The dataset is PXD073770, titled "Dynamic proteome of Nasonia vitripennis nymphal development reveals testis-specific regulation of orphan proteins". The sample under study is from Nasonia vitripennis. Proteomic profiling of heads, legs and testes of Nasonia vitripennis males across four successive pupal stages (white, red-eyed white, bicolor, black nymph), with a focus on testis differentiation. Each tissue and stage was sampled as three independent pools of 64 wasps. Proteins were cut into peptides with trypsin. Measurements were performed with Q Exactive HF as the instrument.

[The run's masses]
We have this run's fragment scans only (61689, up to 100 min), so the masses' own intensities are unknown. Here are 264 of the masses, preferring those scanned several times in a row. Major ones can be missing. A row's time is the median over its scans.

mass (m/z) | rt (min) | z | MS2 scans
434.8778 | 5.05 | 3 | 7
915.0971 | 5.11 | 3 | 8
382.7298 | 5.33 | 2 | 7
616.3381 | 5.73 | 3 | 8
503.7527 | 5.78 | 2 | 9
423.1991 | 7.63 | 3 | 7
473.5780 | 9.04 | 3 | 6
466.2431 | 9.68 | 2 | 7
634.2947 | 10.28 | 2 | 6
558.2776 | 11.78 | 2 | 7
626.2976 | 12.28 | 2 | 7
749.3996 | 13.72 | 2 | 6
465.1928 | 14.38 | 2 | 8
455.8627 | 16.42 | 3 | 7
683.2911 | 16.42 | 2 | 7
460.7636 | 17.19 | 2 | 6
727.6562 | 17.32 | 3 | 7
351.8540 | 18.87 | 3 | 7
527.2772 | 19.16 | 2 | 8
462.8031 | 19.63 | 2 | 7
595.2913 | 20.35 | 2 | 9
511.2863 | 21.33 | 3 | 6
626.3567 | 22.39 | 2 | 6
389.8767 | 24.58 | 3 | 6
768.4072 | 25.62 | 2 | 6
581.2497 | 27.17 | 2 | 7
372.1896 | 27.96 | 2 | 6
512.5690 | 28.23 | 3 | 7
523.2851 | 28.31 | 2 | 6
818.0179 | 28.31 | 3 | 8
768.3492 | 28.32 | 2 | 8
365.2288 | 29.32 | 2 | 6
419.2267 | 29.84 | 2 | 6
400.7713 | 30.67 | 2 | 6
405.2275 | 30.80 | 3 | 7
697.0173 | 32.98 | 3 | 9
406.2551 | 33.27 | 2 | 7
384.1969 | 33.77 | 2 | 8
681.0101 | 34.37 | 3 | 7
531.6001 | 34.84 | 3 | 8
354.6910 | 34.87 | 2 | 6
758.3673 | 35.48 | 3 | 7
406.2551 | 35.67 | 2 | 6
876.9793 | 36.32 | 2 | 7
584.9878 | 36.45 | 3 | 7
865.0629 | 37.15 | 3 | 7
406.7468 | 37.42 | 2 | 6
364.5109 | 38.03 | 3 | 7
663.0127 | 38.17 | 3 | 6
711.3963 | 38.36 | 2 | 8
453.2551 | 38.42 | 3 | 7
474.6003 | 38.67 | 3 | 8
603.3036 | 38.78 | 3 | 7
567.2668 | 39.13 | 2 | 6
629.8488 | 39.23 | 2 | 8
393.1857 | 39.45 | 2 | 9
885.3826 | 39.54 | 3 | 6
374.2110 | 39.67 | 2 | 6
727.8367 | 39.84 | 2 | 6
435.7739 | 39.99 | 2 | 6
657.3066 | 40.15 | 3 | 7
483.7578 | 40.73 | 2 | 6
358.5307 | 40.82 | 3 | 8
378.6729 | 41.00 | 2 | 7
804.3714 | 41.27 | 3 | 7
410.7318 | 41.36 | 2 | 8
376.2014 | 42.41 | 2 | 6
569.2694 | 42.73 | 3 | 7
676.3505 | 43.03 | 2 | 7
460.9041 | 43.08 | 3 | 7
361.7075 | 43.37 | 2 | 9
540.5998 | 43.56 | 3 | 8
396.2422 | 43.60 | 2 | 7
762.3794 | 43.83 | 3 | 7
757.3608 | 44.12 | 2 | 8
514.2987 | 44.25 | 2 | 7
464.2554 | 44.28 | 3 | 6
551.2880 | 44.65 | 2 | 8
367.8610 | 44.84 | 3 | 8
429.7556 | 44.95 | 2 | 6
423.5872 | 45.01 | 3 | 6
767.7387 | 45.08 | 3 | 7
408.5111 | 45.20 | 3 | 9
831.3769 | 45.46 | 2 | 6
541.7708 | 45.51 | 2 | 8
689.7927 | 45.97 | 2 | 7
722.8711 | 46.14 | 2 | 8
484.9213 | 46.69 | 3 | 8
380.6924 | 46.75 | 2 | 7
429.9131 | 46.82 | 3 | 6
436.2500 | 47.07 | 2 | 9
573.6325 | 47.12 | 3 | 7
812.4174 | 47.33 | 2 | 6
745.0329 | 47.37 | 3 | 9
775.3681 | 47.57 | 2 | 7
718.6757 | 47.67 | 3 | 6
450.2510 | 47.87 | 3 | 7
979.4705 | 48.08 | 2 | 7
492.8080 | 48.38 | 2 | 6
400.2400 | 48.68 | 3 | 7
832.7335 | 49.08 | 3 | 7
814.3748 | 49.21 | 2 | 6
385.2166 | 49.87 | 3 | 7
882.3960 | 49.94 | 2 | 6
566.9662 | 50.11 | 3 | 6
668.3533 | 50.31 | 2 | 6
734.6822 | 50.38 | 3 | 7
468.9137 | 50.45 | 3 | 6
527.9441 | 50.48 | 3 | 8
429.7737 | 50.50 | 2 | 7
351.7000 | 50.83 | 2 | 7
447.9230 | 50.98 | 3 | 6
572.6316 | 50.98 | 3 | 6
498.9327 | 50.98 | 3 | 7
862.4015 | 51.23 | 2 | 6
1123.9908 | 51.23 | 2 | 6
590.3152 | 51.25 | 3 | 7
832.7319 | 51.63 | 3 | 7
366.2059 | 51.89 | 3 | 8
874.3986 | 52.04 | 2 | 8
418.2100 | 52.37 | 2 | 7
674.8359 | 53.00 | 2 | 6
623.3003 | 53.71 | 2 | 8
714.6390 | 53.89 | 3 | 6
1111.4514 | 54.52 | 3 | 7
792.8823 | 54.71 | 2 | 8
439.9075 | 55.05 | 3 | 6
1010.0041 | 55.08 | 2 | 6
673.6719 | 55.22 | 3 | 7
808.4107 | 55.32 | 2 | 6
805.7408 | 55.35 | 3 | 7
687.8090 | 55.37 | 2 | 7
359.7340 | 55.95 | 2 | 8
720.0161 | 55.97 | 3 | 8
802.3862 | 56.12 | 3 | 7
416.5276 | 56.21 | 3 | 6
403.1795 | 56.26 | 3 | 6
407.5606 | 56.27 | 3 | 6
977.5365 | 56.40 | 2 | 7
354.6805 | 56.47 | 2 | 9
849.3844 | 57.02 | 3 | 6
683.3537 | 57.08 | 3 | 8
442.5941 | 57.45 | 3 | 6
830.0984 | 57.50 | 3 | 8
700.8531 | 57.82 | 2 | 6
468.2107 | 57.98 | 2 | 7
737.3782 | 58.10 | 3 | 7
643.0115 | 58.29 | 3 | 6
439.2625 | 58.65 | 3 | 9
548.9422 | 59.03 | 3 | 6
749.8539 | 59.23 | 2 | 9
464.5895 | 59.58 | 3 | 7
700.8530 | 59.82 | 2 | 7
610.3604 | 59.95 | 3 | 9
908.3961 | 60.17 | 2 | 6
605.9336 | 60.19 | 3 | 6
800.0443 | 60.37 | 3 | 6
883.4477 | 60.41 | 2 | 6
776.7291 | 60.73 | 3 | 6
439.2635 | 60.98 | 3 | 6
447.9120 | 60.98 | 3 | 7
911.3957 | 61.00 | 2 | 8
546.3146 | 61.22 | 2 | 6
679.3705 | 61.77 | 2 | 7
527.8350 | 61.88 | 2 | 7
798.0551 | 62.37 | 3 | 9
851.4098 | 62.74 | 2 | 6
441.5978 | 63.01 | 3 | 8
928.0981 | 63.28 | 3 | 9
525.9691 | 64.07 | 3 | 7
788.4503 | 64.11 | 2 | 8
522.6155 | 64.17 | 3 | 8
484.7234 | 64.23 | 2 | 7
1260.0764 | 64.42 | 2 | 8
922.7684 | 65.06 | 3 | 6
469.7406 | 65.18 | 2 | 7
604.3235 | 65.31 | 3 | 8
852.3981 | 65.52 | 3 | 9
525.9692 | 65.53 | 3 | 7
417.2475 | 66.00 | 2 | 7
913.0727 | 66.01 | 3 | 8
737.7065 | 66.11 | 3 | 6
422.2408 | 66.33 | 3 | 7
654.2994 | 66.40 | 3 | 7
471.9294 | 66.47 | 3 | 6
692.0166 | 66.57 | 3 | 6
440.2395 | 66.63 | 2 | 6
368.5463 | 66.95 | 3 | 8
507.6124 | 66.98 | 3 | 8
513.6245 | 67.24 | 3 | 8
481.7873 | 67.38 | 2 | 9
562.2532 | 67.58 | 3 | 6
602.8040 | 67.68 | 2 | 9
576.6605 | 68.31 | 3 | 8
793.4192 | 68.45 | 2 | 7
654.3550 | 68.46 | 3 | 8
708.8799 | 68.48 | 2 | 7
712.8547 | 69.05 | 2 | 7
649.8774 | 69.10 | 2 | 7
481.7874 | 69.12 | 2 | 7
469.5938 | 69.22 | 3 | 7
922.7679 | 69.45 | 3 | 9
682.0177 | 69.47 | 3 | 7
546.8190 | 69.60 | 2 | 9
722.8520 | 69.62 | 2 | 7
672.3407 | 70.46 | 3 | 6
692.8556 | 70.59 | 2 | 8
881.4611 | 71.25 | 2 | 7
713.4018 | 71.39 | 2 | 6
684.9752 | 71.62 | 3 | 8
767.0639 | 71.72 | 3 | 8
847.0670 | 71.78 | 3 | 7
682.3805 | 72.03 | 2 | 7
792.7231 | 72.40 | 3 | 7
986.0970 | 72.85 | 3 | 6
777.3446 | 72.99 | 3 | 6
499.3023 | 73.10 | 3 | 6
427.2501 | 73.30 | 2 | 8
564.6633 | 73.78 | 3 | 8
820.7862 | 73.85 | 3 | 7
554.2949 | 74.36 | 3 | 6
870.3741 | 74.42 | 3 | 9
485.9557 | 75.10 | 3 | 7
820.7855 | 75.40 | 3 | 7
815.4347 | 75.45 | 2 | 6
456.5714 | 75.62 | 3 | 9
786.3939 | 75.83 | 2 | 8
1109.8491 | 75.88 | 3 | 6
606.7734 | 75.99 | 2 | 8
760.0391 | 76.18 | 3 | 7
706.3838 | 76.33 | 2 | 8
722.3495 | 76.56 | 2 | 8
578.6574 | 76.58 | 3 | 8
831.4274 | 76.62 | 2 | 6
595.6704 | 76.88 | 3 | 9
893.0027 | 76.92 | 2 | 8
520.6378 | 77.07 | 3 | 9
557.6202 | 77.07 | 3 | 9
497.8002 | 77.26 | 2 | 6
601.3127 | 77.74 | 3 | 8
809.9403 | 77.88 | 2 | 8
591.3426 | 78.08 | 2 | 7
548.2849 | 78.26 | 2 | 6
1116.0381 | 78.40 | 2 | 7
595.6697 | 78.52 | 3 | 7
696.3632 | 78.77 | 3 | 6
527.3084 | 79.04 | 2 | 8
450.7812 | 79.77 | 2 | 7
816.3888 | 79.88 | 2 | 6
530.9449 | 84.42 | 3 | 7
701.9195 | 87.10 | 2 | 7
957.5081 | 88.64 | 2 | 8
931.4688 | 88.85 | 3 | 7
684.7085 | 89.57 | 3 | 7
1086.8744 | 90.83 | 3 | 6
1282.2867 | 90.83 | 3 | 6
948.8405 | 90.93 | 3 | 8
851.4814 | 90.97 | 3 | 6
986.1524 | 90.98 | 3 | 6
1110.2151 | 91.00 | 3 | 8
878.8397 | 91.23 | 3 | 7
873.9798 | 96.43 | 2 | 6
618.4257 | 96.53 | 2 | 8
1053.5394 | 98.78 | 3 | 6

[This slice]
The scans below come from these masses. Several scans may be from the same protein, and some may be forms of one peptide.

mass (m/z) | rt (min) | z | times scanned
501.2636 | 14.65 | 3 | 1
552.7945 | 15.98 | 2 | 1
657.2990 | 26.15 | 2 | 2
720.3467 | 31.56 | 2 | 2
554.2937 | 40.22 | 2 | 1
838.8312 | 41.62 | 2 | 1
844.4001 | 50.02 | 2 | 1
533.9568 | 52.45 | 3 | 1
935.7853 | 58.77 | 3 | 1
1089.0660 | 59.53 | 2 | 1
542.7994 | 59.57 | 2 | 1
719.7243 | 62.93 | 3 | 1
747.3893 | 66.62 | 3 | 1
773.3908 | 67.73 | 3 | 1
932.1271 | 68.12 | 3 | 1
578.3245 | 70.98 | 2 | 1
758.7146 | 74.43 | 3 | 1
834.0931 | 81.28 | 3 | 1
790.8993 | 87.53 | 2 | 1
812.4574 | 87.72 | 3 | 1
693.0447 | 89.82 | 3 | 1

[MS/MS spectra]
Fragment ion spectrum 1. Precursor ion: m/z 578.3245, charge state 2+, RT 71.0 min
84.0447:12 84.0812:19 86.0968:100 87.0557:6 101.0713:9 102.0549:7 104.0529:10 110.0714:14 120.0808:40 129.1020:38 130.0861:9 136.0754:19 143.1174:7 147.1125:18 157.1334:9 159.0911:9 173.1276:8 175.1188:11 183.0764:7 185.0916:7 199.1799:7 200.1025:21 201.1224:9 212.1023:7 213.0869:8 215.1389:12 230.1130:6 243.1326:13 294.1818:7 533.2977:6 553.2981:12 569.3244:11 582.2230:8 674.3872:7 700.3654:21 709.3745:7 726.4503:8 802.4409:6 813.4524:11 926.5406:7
Leading candidate: QTLLFSATFK
Est. probability: 99%
Not ruled out: none
Source protein: ATP-dependent RNA helicase DDX42 (A0A7M7G581)
Fragment ions: Imm-Q-NH3 at 84.0447, Imm-K-NH3 at 84.0812, Imm-L/I at 86.0968, a1 at 101.0713, Imm-F at 120.0808, y1-H2O at 129.1020, y1-NH3 at 130.0861, y1 at 147.1125, b2-H2O at 212.1023, b2-NH3 at 213.0869, int TL at 215.1389, b2 at 230.1130, y2 at 294.1818, y5 at 553.2981, precursor-H2O++ at 569.3244, y6 at 700.3654, y7 at 813.4524, y8 at 926.5406

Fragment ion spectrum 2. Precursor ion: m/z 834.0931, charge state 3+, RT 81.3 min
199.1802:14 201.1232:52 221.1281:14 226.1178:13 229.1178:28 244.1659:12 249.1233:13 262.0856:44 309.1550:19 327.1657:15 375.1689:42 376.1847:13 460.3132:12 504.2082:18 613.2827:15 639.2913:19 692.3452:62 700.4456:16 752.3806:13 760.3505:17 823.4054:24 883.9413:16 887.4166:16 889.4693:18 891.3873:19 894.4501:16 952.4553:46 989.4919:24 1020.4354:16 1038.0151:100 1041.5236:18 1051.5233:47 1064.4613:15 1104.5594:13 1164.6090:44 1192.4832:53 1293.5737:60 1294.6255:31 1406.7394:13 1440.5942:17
Leading candidate: VTGPAPPNPVTSFGHFGFDDSLIK
Est. probability: 90%
Not ruled out: none
Source protein: ATP-dependent RNA helicase DDX42 (A0A7M7G581)
Fragment ions: b2 at 201.1232, int GPA at 226.1178, int PPN at 309.1550, int TGPA at 327.1657, y4 at 460.3132, b17-H2O++ at 823.4054, y16++ at 883.9413, y8 at 894.4501, y18++ at 989.4919, y19++ at 1038.0151, y9 at 1041.5236

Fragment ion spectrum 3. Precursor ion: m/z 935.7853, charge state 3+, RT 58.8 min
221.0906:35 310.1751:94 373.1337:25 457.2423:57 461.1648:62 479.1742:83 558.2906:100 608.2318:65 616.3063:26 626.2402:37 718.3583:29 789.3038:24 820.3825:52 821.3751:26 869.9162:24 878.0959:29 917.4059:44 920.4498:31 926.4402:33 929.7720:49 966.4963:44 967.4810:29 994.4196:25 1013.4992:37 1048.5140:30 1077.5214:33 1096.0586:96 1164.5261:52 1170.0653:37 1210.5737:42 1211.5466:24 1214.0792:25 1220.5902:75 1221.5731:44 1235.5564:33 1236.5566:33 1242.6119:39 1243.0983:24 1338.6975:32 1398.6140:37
Leading candidate: YGTGSGQQSVTAVETKEDGNSYWLVK as its M+1 isotope
Est. probability: 90%
Not ruled out: none
Source protein: MIR domain-containing protein (100119531, A0A7M7G277)
Fragment ions: b2 at 221.0906, y15++ at 869.9162, y16++ at 920.4498, precursor-NH3+++ at 929.7720, y8 at 966.4963, y18++ at 1013.4992, y19++ at 1077.5214, y21++ at 1170.0653, y10 at 1210.5737, b13 at 1236.5566

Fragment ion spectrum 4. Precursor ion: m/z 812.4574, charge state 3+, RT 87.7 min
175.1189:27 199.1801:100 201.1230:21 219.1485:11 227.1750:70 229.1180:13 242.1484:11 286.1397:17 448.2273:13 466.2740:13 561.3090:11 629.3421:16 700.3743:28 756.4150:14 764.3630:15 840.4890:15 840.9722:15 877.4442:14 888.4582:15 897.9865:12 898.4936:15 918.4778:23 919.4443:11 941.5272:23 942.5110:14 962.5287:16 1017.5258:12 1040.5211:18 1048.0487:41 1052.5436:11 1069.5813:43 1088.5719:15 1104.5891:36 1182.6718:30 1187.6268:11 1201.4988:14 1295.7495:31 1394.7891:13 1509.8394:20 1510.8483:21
Leading candidate: LLLGDQDGIDVLLQQLAYYKR as its M+1 isotope
Est. probability: 99%
Not ruled out: none
Source protein: Beta-catenin-like protein 1 (A0A7M7LM29)
Fragment ions: y1 at 175.1189, a2 at 199.1801, int ID-CO at 201.1230, b2 at 227.1750, int ID at 229.1180, int LQ at 242.1484, int LGD at 286.1397, y3 at 466.2740, y4 at 629.3421, y5 at 700.3743, y14++ at 840.4890, y15++ at 897.9865, y15++ 13C at 898.4936, y7 at 941.5272, b10 at 1040.5211, y18++ at 1048.0487, y8-NH3 at 1052.5436, y8 at 1069.5813, y19++ at 1104.5891, y9 at 1182.6718, y10 at 1295.7495, y11 at 1394.7891, y12 at 1509.8394, y12 13C at 1510.8483

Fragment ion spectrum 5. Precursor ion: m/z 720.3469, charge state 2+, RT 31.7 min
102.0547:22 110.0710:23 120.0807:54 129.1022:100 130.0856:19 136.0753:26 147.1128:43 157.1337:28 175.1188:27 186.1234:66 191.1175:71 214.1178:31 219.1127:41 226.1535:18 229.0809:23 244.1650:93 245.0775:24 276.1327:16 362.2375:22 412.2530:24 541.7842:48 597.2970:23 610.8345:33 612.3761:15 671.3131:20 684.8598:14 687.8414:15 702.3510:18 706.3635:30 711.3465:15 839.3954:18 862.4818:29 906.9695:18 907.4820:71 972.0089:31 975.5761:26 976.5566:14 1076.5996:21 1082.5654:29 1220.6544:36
Leading candidate: (ac)-ADEPAKNEMPAPK
Est. probability: 90%
Not ruled out: none
Source protein: Suppressor of G2 allele of SKP1 (100113998, A0A7M7HA11)
Fragment ions: Imm-E at 102.0547, y1-H2O at 129.1022, y1-NH3 at 130.0856, y1 at 147.1128, y2-H2O at 226.1535, b2 at 229.0809, y2 at 244.1650, y4 at 412.2530, y10++ at 541.7842, y11-H2O++ at 597.2970, int PAKNEM at 671.3131, precursor-H2O++ at 711.3465, y10 at 1082.5654

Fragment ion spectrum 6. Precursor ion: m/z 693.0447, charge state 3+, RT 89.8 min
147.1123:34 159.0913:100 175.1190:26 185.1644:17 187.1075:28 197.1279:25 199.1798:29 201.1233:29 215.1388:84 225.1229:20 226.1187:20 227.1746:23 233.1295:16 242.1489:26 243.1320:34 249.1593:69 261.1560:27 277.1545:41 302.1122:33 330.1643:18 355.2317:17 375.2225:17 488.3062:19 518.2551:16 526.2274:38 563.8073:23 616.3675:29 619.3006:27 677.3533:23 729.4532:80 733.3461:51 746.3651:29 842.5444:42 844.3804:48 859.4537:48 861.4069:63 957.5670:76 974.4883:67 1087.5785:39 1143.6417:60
Leading candidate: LYASEILSILLQNTQENK
Est. probability: 99%
Not ruled out: none
Source protein: Beta-catenin-like protein 1 (A0A7M7LM29)
Fragment ions: y1 at 147.1123, a2 at 249.1593, y2 at 261.1560, b2 at 277.1545, int SEI at 330.1643, int LLQ at 355.2317, y4 at 518.2551, y5 at 619.3006, b6 at 677.3533, y6 at 733.3461, y7-NH3 at 844.3804, b8-H2O at 859.4537, y7 at 861.4069, y8 at 974.4883, y9 at 1087.5785

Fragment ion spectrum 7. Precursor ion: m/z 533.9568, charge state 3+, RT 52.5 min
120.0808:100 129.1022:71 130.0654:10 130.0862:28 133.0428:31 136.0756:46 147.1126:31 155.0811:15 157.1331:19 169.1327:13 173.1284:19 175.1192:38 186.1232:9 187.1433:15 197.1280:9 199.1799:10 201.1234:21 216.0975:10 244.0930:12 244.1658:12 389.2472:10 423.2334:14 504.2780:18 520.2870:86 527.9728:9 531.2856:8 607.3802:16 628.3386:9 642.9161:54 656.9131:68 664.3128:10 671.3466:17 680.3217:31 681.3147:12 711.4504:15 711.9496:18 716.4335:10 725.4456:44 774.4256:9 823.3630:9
Leading candidate: NELFKHDLVDITR
Est. probability: 90%
Not ruled out: none
Source protein: Alpha-N-acetylglucosaminidase (A0A7M7QJQ1)
Fragment ions: Imm-F at 120.0808, y1 at 175.1192, y3-H2O++ at 186.1232, a2 at 216.0975, b2 at 244.0930, y3 at 389.2472, y4 at 504.2780, y6 at 716.4335

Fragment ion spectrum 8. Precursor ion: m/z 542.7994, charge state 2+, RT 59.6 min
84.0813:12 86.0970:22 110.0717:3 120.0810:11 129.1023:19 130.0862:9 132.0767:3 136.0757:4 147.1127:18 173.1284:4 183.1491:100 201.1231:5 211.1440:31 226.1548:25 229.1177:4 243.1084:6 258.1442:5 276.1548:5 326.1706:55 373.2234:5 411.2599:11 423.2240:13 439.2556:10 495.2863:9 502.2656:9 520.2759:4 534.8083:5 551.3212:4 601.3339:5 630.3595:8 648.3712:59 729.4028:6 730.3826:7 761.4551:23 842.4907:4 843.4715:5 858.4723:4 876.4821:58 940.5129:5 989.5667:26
Leading candidate: NQITLWGPR
Est. probability: 60%
Not ruled out: PQKDGKPGEK as its M+1 isotope (10%)
Different peptides fit this precursor.
Source protein: Alpha-N-acetylglucosaminidase (A0A7M7QJQ1), if the peptide is right
Fragment ions (top candidate): Imm-L/I at 86.0970, b2 at 243.1084, y4++ at 258.1442, y6 at 729.4028, y7 at 842.4907

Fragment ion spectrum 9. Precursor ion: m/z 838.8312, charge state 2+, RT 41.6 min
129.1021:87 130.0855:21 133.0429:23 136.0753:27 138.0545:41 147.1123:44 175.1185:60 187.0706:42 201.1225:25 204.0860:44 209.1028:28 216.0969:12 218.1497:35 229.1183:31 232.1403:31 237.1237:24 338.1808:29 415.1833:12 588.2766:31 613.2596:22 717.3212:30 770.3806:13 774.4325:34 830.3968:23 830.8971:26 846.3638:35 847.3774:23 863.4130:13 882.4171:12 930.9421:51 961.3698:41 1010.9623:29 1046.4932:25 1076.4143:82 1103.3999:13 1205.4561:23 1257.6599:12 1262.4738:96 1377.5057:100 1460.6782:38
Leading candidate: ADIDGEDDEESYYR
Est. probability: 99%
Not ruled out: none
Source protein: ATP-dependent RNA helicase DDX42 (A0A7M7G581)
Fragment ions: Imm-Y at 136.0753, y1 at 175.1185, b2 at 187.0706, int DI-CO at 201.1225, int DI at 229.1183, y2 at 338.1808, b4 at 415.1833, y4 at 588.2766, y5 at 717.3212, y6 at 846.3638, y8 at 1076.4143, y9 at 1205.4561, y10 at 1262.4738, y11 at 1377.5057

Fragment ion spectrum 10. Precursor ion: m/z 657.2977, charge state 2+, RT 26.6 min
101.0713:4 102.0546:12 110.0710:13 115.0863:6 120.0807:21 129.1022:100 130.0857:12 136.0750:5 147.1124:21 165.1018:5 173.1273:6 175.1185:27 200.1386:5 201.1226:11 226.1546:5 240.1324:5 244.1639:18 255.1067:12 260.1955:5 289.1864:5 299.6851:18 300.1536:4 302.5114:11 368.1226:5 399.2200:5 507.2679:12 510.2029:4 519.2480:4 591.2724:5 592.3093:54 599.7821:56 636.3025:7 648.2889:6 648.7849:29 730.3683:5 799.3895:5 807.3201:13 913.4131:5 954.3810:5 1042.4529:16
Leading candidate: DRENYEFNAR
Est. probability: 99%
Not ruled out: none
Source protein: Alpha-N-acetylglucosaminidase (A0A7M7QJQ1)
Fragment ions: Imm-E at 102.0546, Imm-F at 120.0807, Imm-Y at 136.0750, y1 at 175.1185, b2-NH3 at 255.1067, y4 at 507.2679, y9-NH3++ at 591.2724, y9++ at 599.7821, y5 at 636.3025, precursor-H2O++ at 648.2889, precursor-NH3++ at 648.7849, b6 at 807.3201, y7 at 913.4131, b7 at 954.3810, y8 at 1042.4529

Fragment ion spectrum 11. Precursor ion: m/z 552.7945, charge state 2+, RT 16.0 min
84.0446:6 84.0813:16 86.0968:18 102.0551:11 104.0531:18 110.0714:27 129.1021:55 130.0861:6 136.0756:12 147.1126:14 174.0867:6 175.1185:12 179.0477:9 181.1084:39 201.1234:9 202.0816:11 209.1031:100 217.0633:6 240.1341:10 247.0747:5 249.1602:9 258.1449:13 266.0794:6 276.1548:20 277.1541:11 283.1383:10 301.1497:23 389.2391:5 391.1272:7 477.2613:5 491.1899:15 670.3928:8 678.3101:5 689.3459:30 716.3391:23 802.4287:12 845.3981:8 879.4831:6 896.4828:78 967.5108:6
Leading candidate: HAPETPTPVR
Est. probability: 90%
Not ruled out: none
Source protein: Beta-catenin-like protein 1 (A0A7M7LM29)
Fragment ions: Imm-E-H2O at 84.0446, Imm-E at 102.0551, Imm-H at 110.0714, y1 at 175.1185, a2 at 181.1084, b2 at 209.1031, y6 at 670.3928, b7-H2O at 716.3391, y8 at 896.4828, y9 at 967.5108

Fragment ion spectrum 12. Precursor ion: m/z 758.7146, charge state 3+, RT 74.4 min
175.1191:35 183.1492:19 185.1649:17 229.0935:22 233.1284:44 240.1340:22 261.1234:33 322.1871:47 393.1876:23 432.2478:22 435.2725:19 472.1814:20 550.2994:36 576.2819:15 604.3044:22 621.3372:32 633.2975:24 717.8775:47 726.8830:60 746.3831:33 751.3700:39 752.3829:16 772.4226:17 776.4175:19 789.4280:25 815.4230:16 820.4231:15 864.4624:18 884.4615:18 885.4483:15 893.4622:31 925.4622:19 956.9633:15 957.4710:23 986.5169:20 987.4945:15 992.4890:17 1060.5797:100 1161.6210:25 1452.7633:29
Leading candidate: GGNPYFSVPGHTPVIFSEVGGR
Est. probability: 90%
Not ruled out: none
Source protein: WD repeat-containing protein 48 homolog (A0A7M7Q3X1)
Fragment ions: y1 at 175.1191, b3 at 229.0935, int PY-CO at 233.1284, int PY at 261.1234, int PGHT at 393.1876, b5-NH3 at 472.1814, y6 at 604.3044, y14-H2O++ at 717.8775, y14++ at 726.8830, y7 at 751.3700, y15++ at 776.4175, y8 at 864.4624, y17-H2O++ at 884.4615, y17++ at 893.4622, y10 at 1060.5797, y11 at 1161.6210, y14 at 1452.7633

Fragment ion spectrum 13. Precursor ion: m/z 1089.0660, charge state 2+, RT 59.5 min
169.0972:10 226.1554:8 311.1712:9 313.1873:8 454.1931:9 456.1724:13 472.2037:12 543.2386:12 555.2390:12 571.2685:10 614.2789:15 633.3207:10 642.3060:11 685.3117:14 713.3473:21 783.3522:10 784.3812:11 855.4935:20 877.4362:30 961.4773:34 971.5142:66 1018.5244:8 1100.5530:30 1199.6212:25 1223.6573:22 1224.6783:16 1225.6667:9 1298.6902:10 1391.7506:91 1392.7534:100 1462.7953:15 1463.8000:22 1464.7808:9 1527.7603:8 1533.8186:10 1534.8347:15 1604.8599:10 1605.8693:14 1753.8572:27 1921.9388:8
Leading candidate: AALPAPENDVVEPQLTQEQK
Est. probability: 90%
Not ruled out: none
Source protein: Beta-catenin-like protein 1 (A0A7M7LM29)
Fragment ions: int PEND at 456.1724, int PENDV at 555.2390, y5 at 633.3207, y15++ at 877.4362, y17++ at 961.4773, y8 at 971.5142, y9 at 1100.5530, y10 at 1199.6212, y11 at 1298.6902, y13 at 1527.7603, y15 at 1753.8572, y17 at 1921.9388

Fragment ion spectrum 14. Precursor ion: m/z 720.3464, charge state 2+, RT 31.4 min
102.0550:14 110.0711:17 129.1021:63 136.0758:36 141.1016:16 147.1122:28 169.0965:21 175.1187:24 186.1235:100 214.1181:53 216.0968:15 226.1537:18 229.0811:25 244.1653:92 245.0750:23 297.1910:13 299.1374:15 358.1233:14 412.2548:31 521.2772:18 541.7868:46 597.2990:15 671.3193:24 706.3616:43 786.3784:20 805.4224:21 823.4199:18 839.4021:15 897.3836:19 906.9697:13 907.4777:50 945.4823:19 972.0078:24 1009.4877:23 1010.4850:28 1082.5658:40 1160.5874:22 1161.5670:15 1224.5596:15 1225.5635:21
Same precursor as scan 5 and at about the same time. Recurring here: that scan's b2, y1, y2, y4, y10 and y10++.
Leading candidate: (ac)-ADEPAKNEMPAPK
Est. probability: 99%
Not ruled out: none
Source protein: Suppressor of G2 allele of SKP1 (100113998, A0A7M7HA11)
Fragment ions: Imm-E at 102.0550, y1-H2O at 129.1021, y1 at 147.1122, y2-H2O at 226.1537, b2 at 229.0811, y2 at 244.1653, y3-H2O at 297.1910, b3 at 358.1233, y4 at 412.2548, y10++ at 541.7868, y11-H2O++ at 597.2990, int PAKNEM at 671.3193, y7 at 786.3784, b8 at 897.3836, y10 at 1082.5658

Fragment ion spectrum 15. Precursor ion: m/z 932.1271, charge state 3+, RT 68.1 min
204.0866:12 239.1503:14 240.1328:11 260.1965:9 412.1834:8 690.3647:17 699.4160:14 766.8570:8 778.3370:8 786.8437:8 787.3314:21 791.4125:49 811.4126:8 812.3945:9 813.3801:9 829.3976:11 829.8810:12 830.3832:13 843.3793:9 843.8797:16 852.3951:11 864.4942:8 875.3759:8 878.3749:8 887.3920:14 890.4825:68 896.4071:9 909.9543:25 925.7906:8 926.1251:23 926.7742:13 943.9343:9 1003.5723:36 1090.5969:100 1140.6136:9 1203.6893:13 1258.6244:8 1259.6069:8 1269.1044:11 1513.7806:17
Leading candidate: unknown

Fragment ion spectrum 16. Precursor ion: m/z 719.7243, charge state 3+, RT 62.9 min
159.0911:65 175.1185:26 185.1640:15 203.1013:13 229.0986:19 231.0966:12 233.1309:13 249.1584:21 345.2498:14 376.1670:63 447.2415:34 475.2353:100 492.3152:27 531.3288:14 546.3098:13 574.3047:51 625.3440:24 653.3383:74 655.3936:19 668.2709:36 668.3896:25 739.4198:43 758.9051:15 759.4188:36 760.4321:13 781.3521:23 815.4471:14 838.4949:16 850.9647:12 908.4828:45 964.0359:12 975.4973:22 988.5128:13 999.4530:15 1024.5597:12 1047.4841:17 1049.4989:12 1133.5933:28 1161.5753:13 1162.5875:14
Leading candidate: TEPVRPIDPGAWVAHTAAIR
Est. probability: 90%
Not ruled out: none
Source protein: Dishevelled (A0A7M7H9Y0)
Fragment ions: Imm-W at 159.0911, y1 at 175.1185, a2 at 203.1013, b2 at 231.0966, y5 at 531.3288, y12++ at 625.3440, y6 at 668.3896, y7 at 739.4198, y8 at 838.4949, b8 at 908.4828, y18++ at 964.0359, b9-NH3 at 988.5128, y9 at 1024.5597, b11 at 1133.5933

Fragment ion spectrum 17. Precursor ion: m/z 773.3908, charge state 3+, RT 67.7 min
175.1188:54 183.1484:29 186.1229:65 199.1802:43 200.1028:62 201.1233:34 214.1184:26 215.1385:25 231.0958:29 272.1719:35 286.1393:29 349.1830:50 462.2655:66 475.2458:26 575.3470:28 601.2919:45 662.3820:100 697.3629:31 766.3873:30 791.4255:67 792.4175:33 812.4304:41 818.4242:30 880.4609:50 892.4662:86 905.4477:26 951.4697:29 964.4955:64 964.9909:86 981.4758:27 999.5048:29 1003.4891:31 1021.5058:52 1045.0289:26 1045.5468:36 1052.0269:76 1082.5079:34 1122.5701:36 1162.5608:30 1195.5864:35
Leading candidate: AQLSLSHEDTLTETESIISSR as its M+1 isotope
Est. probability: 99%
Not ruled out: none
Source protein: Dishevelled (A0A7M7H9Y0)
Fragment ions: y1 at 175.1188, b2 at 200.1028, int LS at 201.1233, int TL at 215.1385, int TE at 231.0958, y3 at 349.1830, y4 at 462.2655, y5 at 575.3470, y6 at 662.3820, y7 at 791.4255, y8 at 892.4662, y9 at 1021.5058, b10 at 1082.5079, y10 at 1122.5701, b11 at 1195.5864

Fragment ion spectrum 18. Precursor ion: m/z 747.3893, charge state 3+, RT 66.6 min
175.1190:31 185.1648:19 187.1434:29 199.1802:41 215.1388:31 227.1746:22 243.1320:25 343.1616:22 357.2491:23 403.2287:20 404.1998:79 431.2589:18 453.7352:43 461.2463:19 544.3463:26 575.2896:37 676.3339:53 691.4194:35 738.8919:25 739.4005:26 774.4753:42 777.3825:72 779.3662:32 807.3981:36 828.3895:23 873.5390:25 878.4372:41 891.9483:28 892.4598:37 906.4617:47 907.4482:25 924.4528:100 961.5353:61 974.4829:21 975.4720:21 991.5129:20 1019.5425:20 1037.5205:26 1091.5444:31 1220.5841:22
Leading candidate: unknown

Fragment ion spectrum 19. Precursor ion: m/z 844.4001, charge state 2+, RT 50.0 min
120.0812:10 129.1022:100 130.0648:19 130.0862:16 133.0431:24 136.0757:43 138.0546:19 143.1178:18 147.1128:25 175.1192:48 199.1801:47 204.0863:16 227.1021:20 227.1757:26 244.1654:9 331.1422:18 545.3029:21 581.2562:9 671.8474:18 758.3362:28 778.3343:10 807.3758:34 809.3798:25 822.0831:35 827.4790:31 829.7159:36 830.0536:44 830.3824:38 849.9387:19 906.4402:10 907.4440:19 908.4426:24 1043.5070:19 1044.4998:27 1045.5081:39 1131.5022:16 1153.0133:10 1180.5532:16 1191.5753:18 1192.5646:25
Leading candidate: unassigned

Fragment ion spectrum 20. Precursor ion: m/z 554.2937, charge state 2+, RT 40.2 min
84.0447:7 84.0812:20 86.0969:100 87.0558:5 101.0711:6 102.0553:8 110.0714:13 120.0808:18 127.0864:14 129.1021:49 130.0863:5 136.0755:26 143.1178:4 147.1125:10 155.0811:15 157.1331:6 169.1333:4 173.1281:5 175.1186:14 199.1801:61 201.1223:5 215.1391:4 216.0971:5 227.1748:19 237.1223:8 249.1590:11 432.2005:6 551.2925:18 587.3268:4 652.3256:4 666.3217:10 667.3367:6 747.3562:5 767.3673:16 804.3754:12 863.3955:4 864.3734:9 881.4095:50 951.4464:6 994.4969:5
Leading candidate: LLNTDYNVR
Est. probability: 99%
Not ruled out: none
Source protein: MIR domain-containing protein (100119531, A0A7M7G277)
Fragment ions: Imm-L/I at 86.0969, Imm-N at 87.0558, Imm-Y at 136.0755, y1 at 175.1186, a2 at 199.1801, int NT at 216.0971, b2 at 227.1748, y7-H2O++ at 432.2005, y4 at 551.2925, y5 at 666.3217, y6 at 767.3673, y7-H2O at 863.3955, y7 at 881.4095, y8 at 994.4969

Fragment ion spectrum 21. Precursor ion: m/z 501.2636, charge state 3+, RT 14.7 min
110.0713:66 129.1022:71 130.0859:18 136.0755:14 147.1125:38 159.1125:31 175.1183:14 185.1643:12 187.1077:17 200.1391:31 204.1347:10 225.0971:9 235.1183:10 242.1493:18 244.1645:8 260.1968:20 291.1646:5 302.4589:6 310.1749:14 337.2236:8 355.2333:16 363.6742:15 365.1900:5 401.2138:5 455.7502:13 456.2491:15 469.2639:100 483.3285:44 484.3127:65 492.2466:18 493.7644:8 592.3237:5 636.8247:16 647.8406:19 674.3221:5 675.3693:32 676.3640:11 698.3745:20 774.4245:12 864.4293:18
Leading candidate: NLHSHHVSSPLSGK as its M+2 isotope
Est. probability: 99%
Not ruled out: none
Source protein: MIR domain-containing protein (100119531, A0A7M7G277)
Fragment ions: Imm-H at 110.0713, y1-H2O at 129.1022, y1-NH3 at 130.0859, y1 at 147.1125, y2-NH3 at 187.1077, a2 at 200.1391, y2 at 204.1347, y5-H2O++ at 242.1493, y3 at 291.1646, b6++ at 363.6742, b3 at 365.1900, y9++ at 456.2491, y12++ at 636.8247, y7 at 675.3693, y8 at 774.4245

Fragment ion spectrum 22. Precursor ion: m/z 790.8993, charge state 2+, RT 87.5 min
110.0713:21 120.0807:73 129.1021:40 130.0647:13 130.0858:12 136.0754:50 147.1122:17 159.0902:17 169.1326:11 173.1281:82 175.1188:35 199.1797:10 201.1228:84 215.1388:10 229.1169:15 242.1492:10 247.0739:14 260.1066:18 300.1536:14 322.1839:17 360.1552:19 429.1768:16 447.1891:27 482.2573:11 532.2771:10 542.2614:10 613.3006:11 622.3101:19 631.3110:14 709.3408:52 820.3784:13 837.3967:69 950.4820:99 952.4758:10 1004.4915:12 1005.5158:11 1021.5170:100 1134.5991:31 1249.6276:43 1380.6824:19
Leading candidate: SLMDLALQSNWFR
Est. probability: 99%
Not ruled out: none
Source protein: ATP-dependent RNA helicase DDX42 (A0A7M7G581)
Fragment ions: Imm-F at 120.0807, Imm-W at 159.0902, a2 at 173.1281, y1 at 175.1188, b2 at 201.1228, int DL at 229.1169, int LQ at 242.1492, int MD at 247.0739, int DLA at 300.1536, y2 at 322.1839, int LMD at 360.1552, b4-H2O at 429.1768, b4 at 447.1891, b5-H2O at 542.2614, b6-H2O at 613.3006, y4 at 622.3101, b6 at 631.3110, y5 at 709.3408, y6-NH3 at 820.3784, y6 at 837.3967, y7 at 950.4820, y8-NH3 at 1004.4915, y8 at 1021.5170, y9 at 1134.5991, y10 at 1249.6276, y11 at 1380.6824

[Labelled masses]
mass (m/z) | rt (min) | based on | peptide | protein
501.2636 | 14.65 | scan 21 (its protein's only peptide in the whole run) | NLHSHHVSSPLSGK as its M+2 isotope | MIR domain-containing protein (A0A7M7G277) (rests on one peptide)
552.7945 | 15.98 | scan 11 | HAPETPTPVR | Beta-catenin-like protein 1 (A0A7M7LM29)
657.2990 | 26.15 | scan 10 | DRENYEFNAR | Alpha-N-acetylglucosaminidase (A0A7M7QJQ1)
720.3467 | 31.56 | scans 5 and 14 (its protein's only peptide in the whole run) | (ac)-ADEPAKNEMPAPK | Suppressor of G2 allele of SKP1 (A0A7M7HA11) (rests on one peptide)
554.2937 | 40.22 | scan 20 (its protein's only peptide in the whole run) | LLNTDYNVR | MIR domain-containing protein (A0A7M7G277) (rests on one peptide)
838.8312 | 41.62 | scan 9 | ADIDGEDDEESYYR | ATP-dependent RNA helicase DDX42 (A0A7M7G581)
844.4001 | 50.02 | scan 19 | unlabelled | -
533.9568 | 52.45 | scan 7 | NELFKHDLVDITR | Alpha-N-acetylglucosaminidase (A0A7M7QJQ1)
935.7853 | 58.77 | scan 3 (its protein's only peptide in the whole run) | YGTGSGQQSVTAVETKEDGNSYWLVK as its M+1 isotope | MIR domain-containing protein (A0A7M7G277) (rests on one peptide)
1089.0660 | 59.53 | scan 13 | AALPAPENDVVEPQLTQEQK | Beta-catenin-like protein 1 (A0A7M7LM29)
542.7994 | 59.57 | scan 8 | NQITLWGPR (uncertain) | Alpha-N-acetylglucosaminidase (A0A7M7QJQ1), if the peptide is right
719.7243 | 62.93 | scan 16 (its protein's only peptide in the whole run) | TEPVRPIDPGAWVAHTAAIR | Dishevelled (A0A7M7H9Y0) (rests on one peptide)
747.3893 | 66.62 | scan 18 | unlabelled | -
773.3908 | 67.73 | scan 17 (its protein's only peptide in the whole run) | AQLSLSHEDTLTETESIISSR as its M+1 isotope | Dishevelled (A0A7M7H9Y0) (rests on one peptide)
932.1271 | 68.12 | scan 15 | unlabelled | -
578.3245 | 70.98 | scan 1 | QTLLFSATFK | ATP-dependent RNA helicase DDX42 (A0A7M7G581)
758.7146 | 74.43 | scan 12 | GGNPYFSVPGHTPVIFSEVGGR | WD repeat-containing protein 48 homolog (A0A7M7Q3X1)
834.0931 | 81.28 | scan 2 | VTGPAPPNPVTSFGHFGFDDSLIK | ATP-dependent RNA helicase DDX42 (A0A7M7G581)
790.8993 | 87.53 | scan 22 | SLMDLALQSNWFR | ATP-dependent RNA helicase DDX42 (A0A7M7G581)
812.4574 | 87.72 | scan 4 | LLLGDQDGIDVLLQQLAYYKR as its M+1 isotope | Beta-catenin-like protein 1 (A0A7M7LM29)
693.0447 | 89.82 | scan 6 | LYASEILSILLQNTQENK | Beta-catenin-like protein 1 (A0A7M7LM29)

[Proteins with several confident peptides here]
- Scans 1, 2, 9 and 22: 4 peptides of ATP-dependent RNA helicase DDX42 (A0A7M7G581). These scans cover residues 150-163, 245-268, 435-444 and 630-642 of its 793 residues.
- Scans 3, 20 and 21: 3 peptides of MIR domain-containing protein (100119531, A0A7M7G277). These scans cover residues 41-49, 57-82 and 111-124 of its 220 residues.
- Scans 4, 6, 11 and 13: 4 peptides of Beta-catenin-like protein 1 (A0A7M7LM29). These scans cover residues 51-60, 75-94 and 294-332 of its 584 residues.
- Scans 7 and 10: 2 peptides of Alpha-N-acetylglucosaminidase (A0A7M7QJQ1). These scans cover residues 568-580 and 650-659 of its 755 residues. Scan 8 may belong here too.
- Scans 16 and 17: 2 peptides of Dishevelled (A0A7M7H9Y0). These scans cover residues 118-138 and 359-378 of its 714 residues.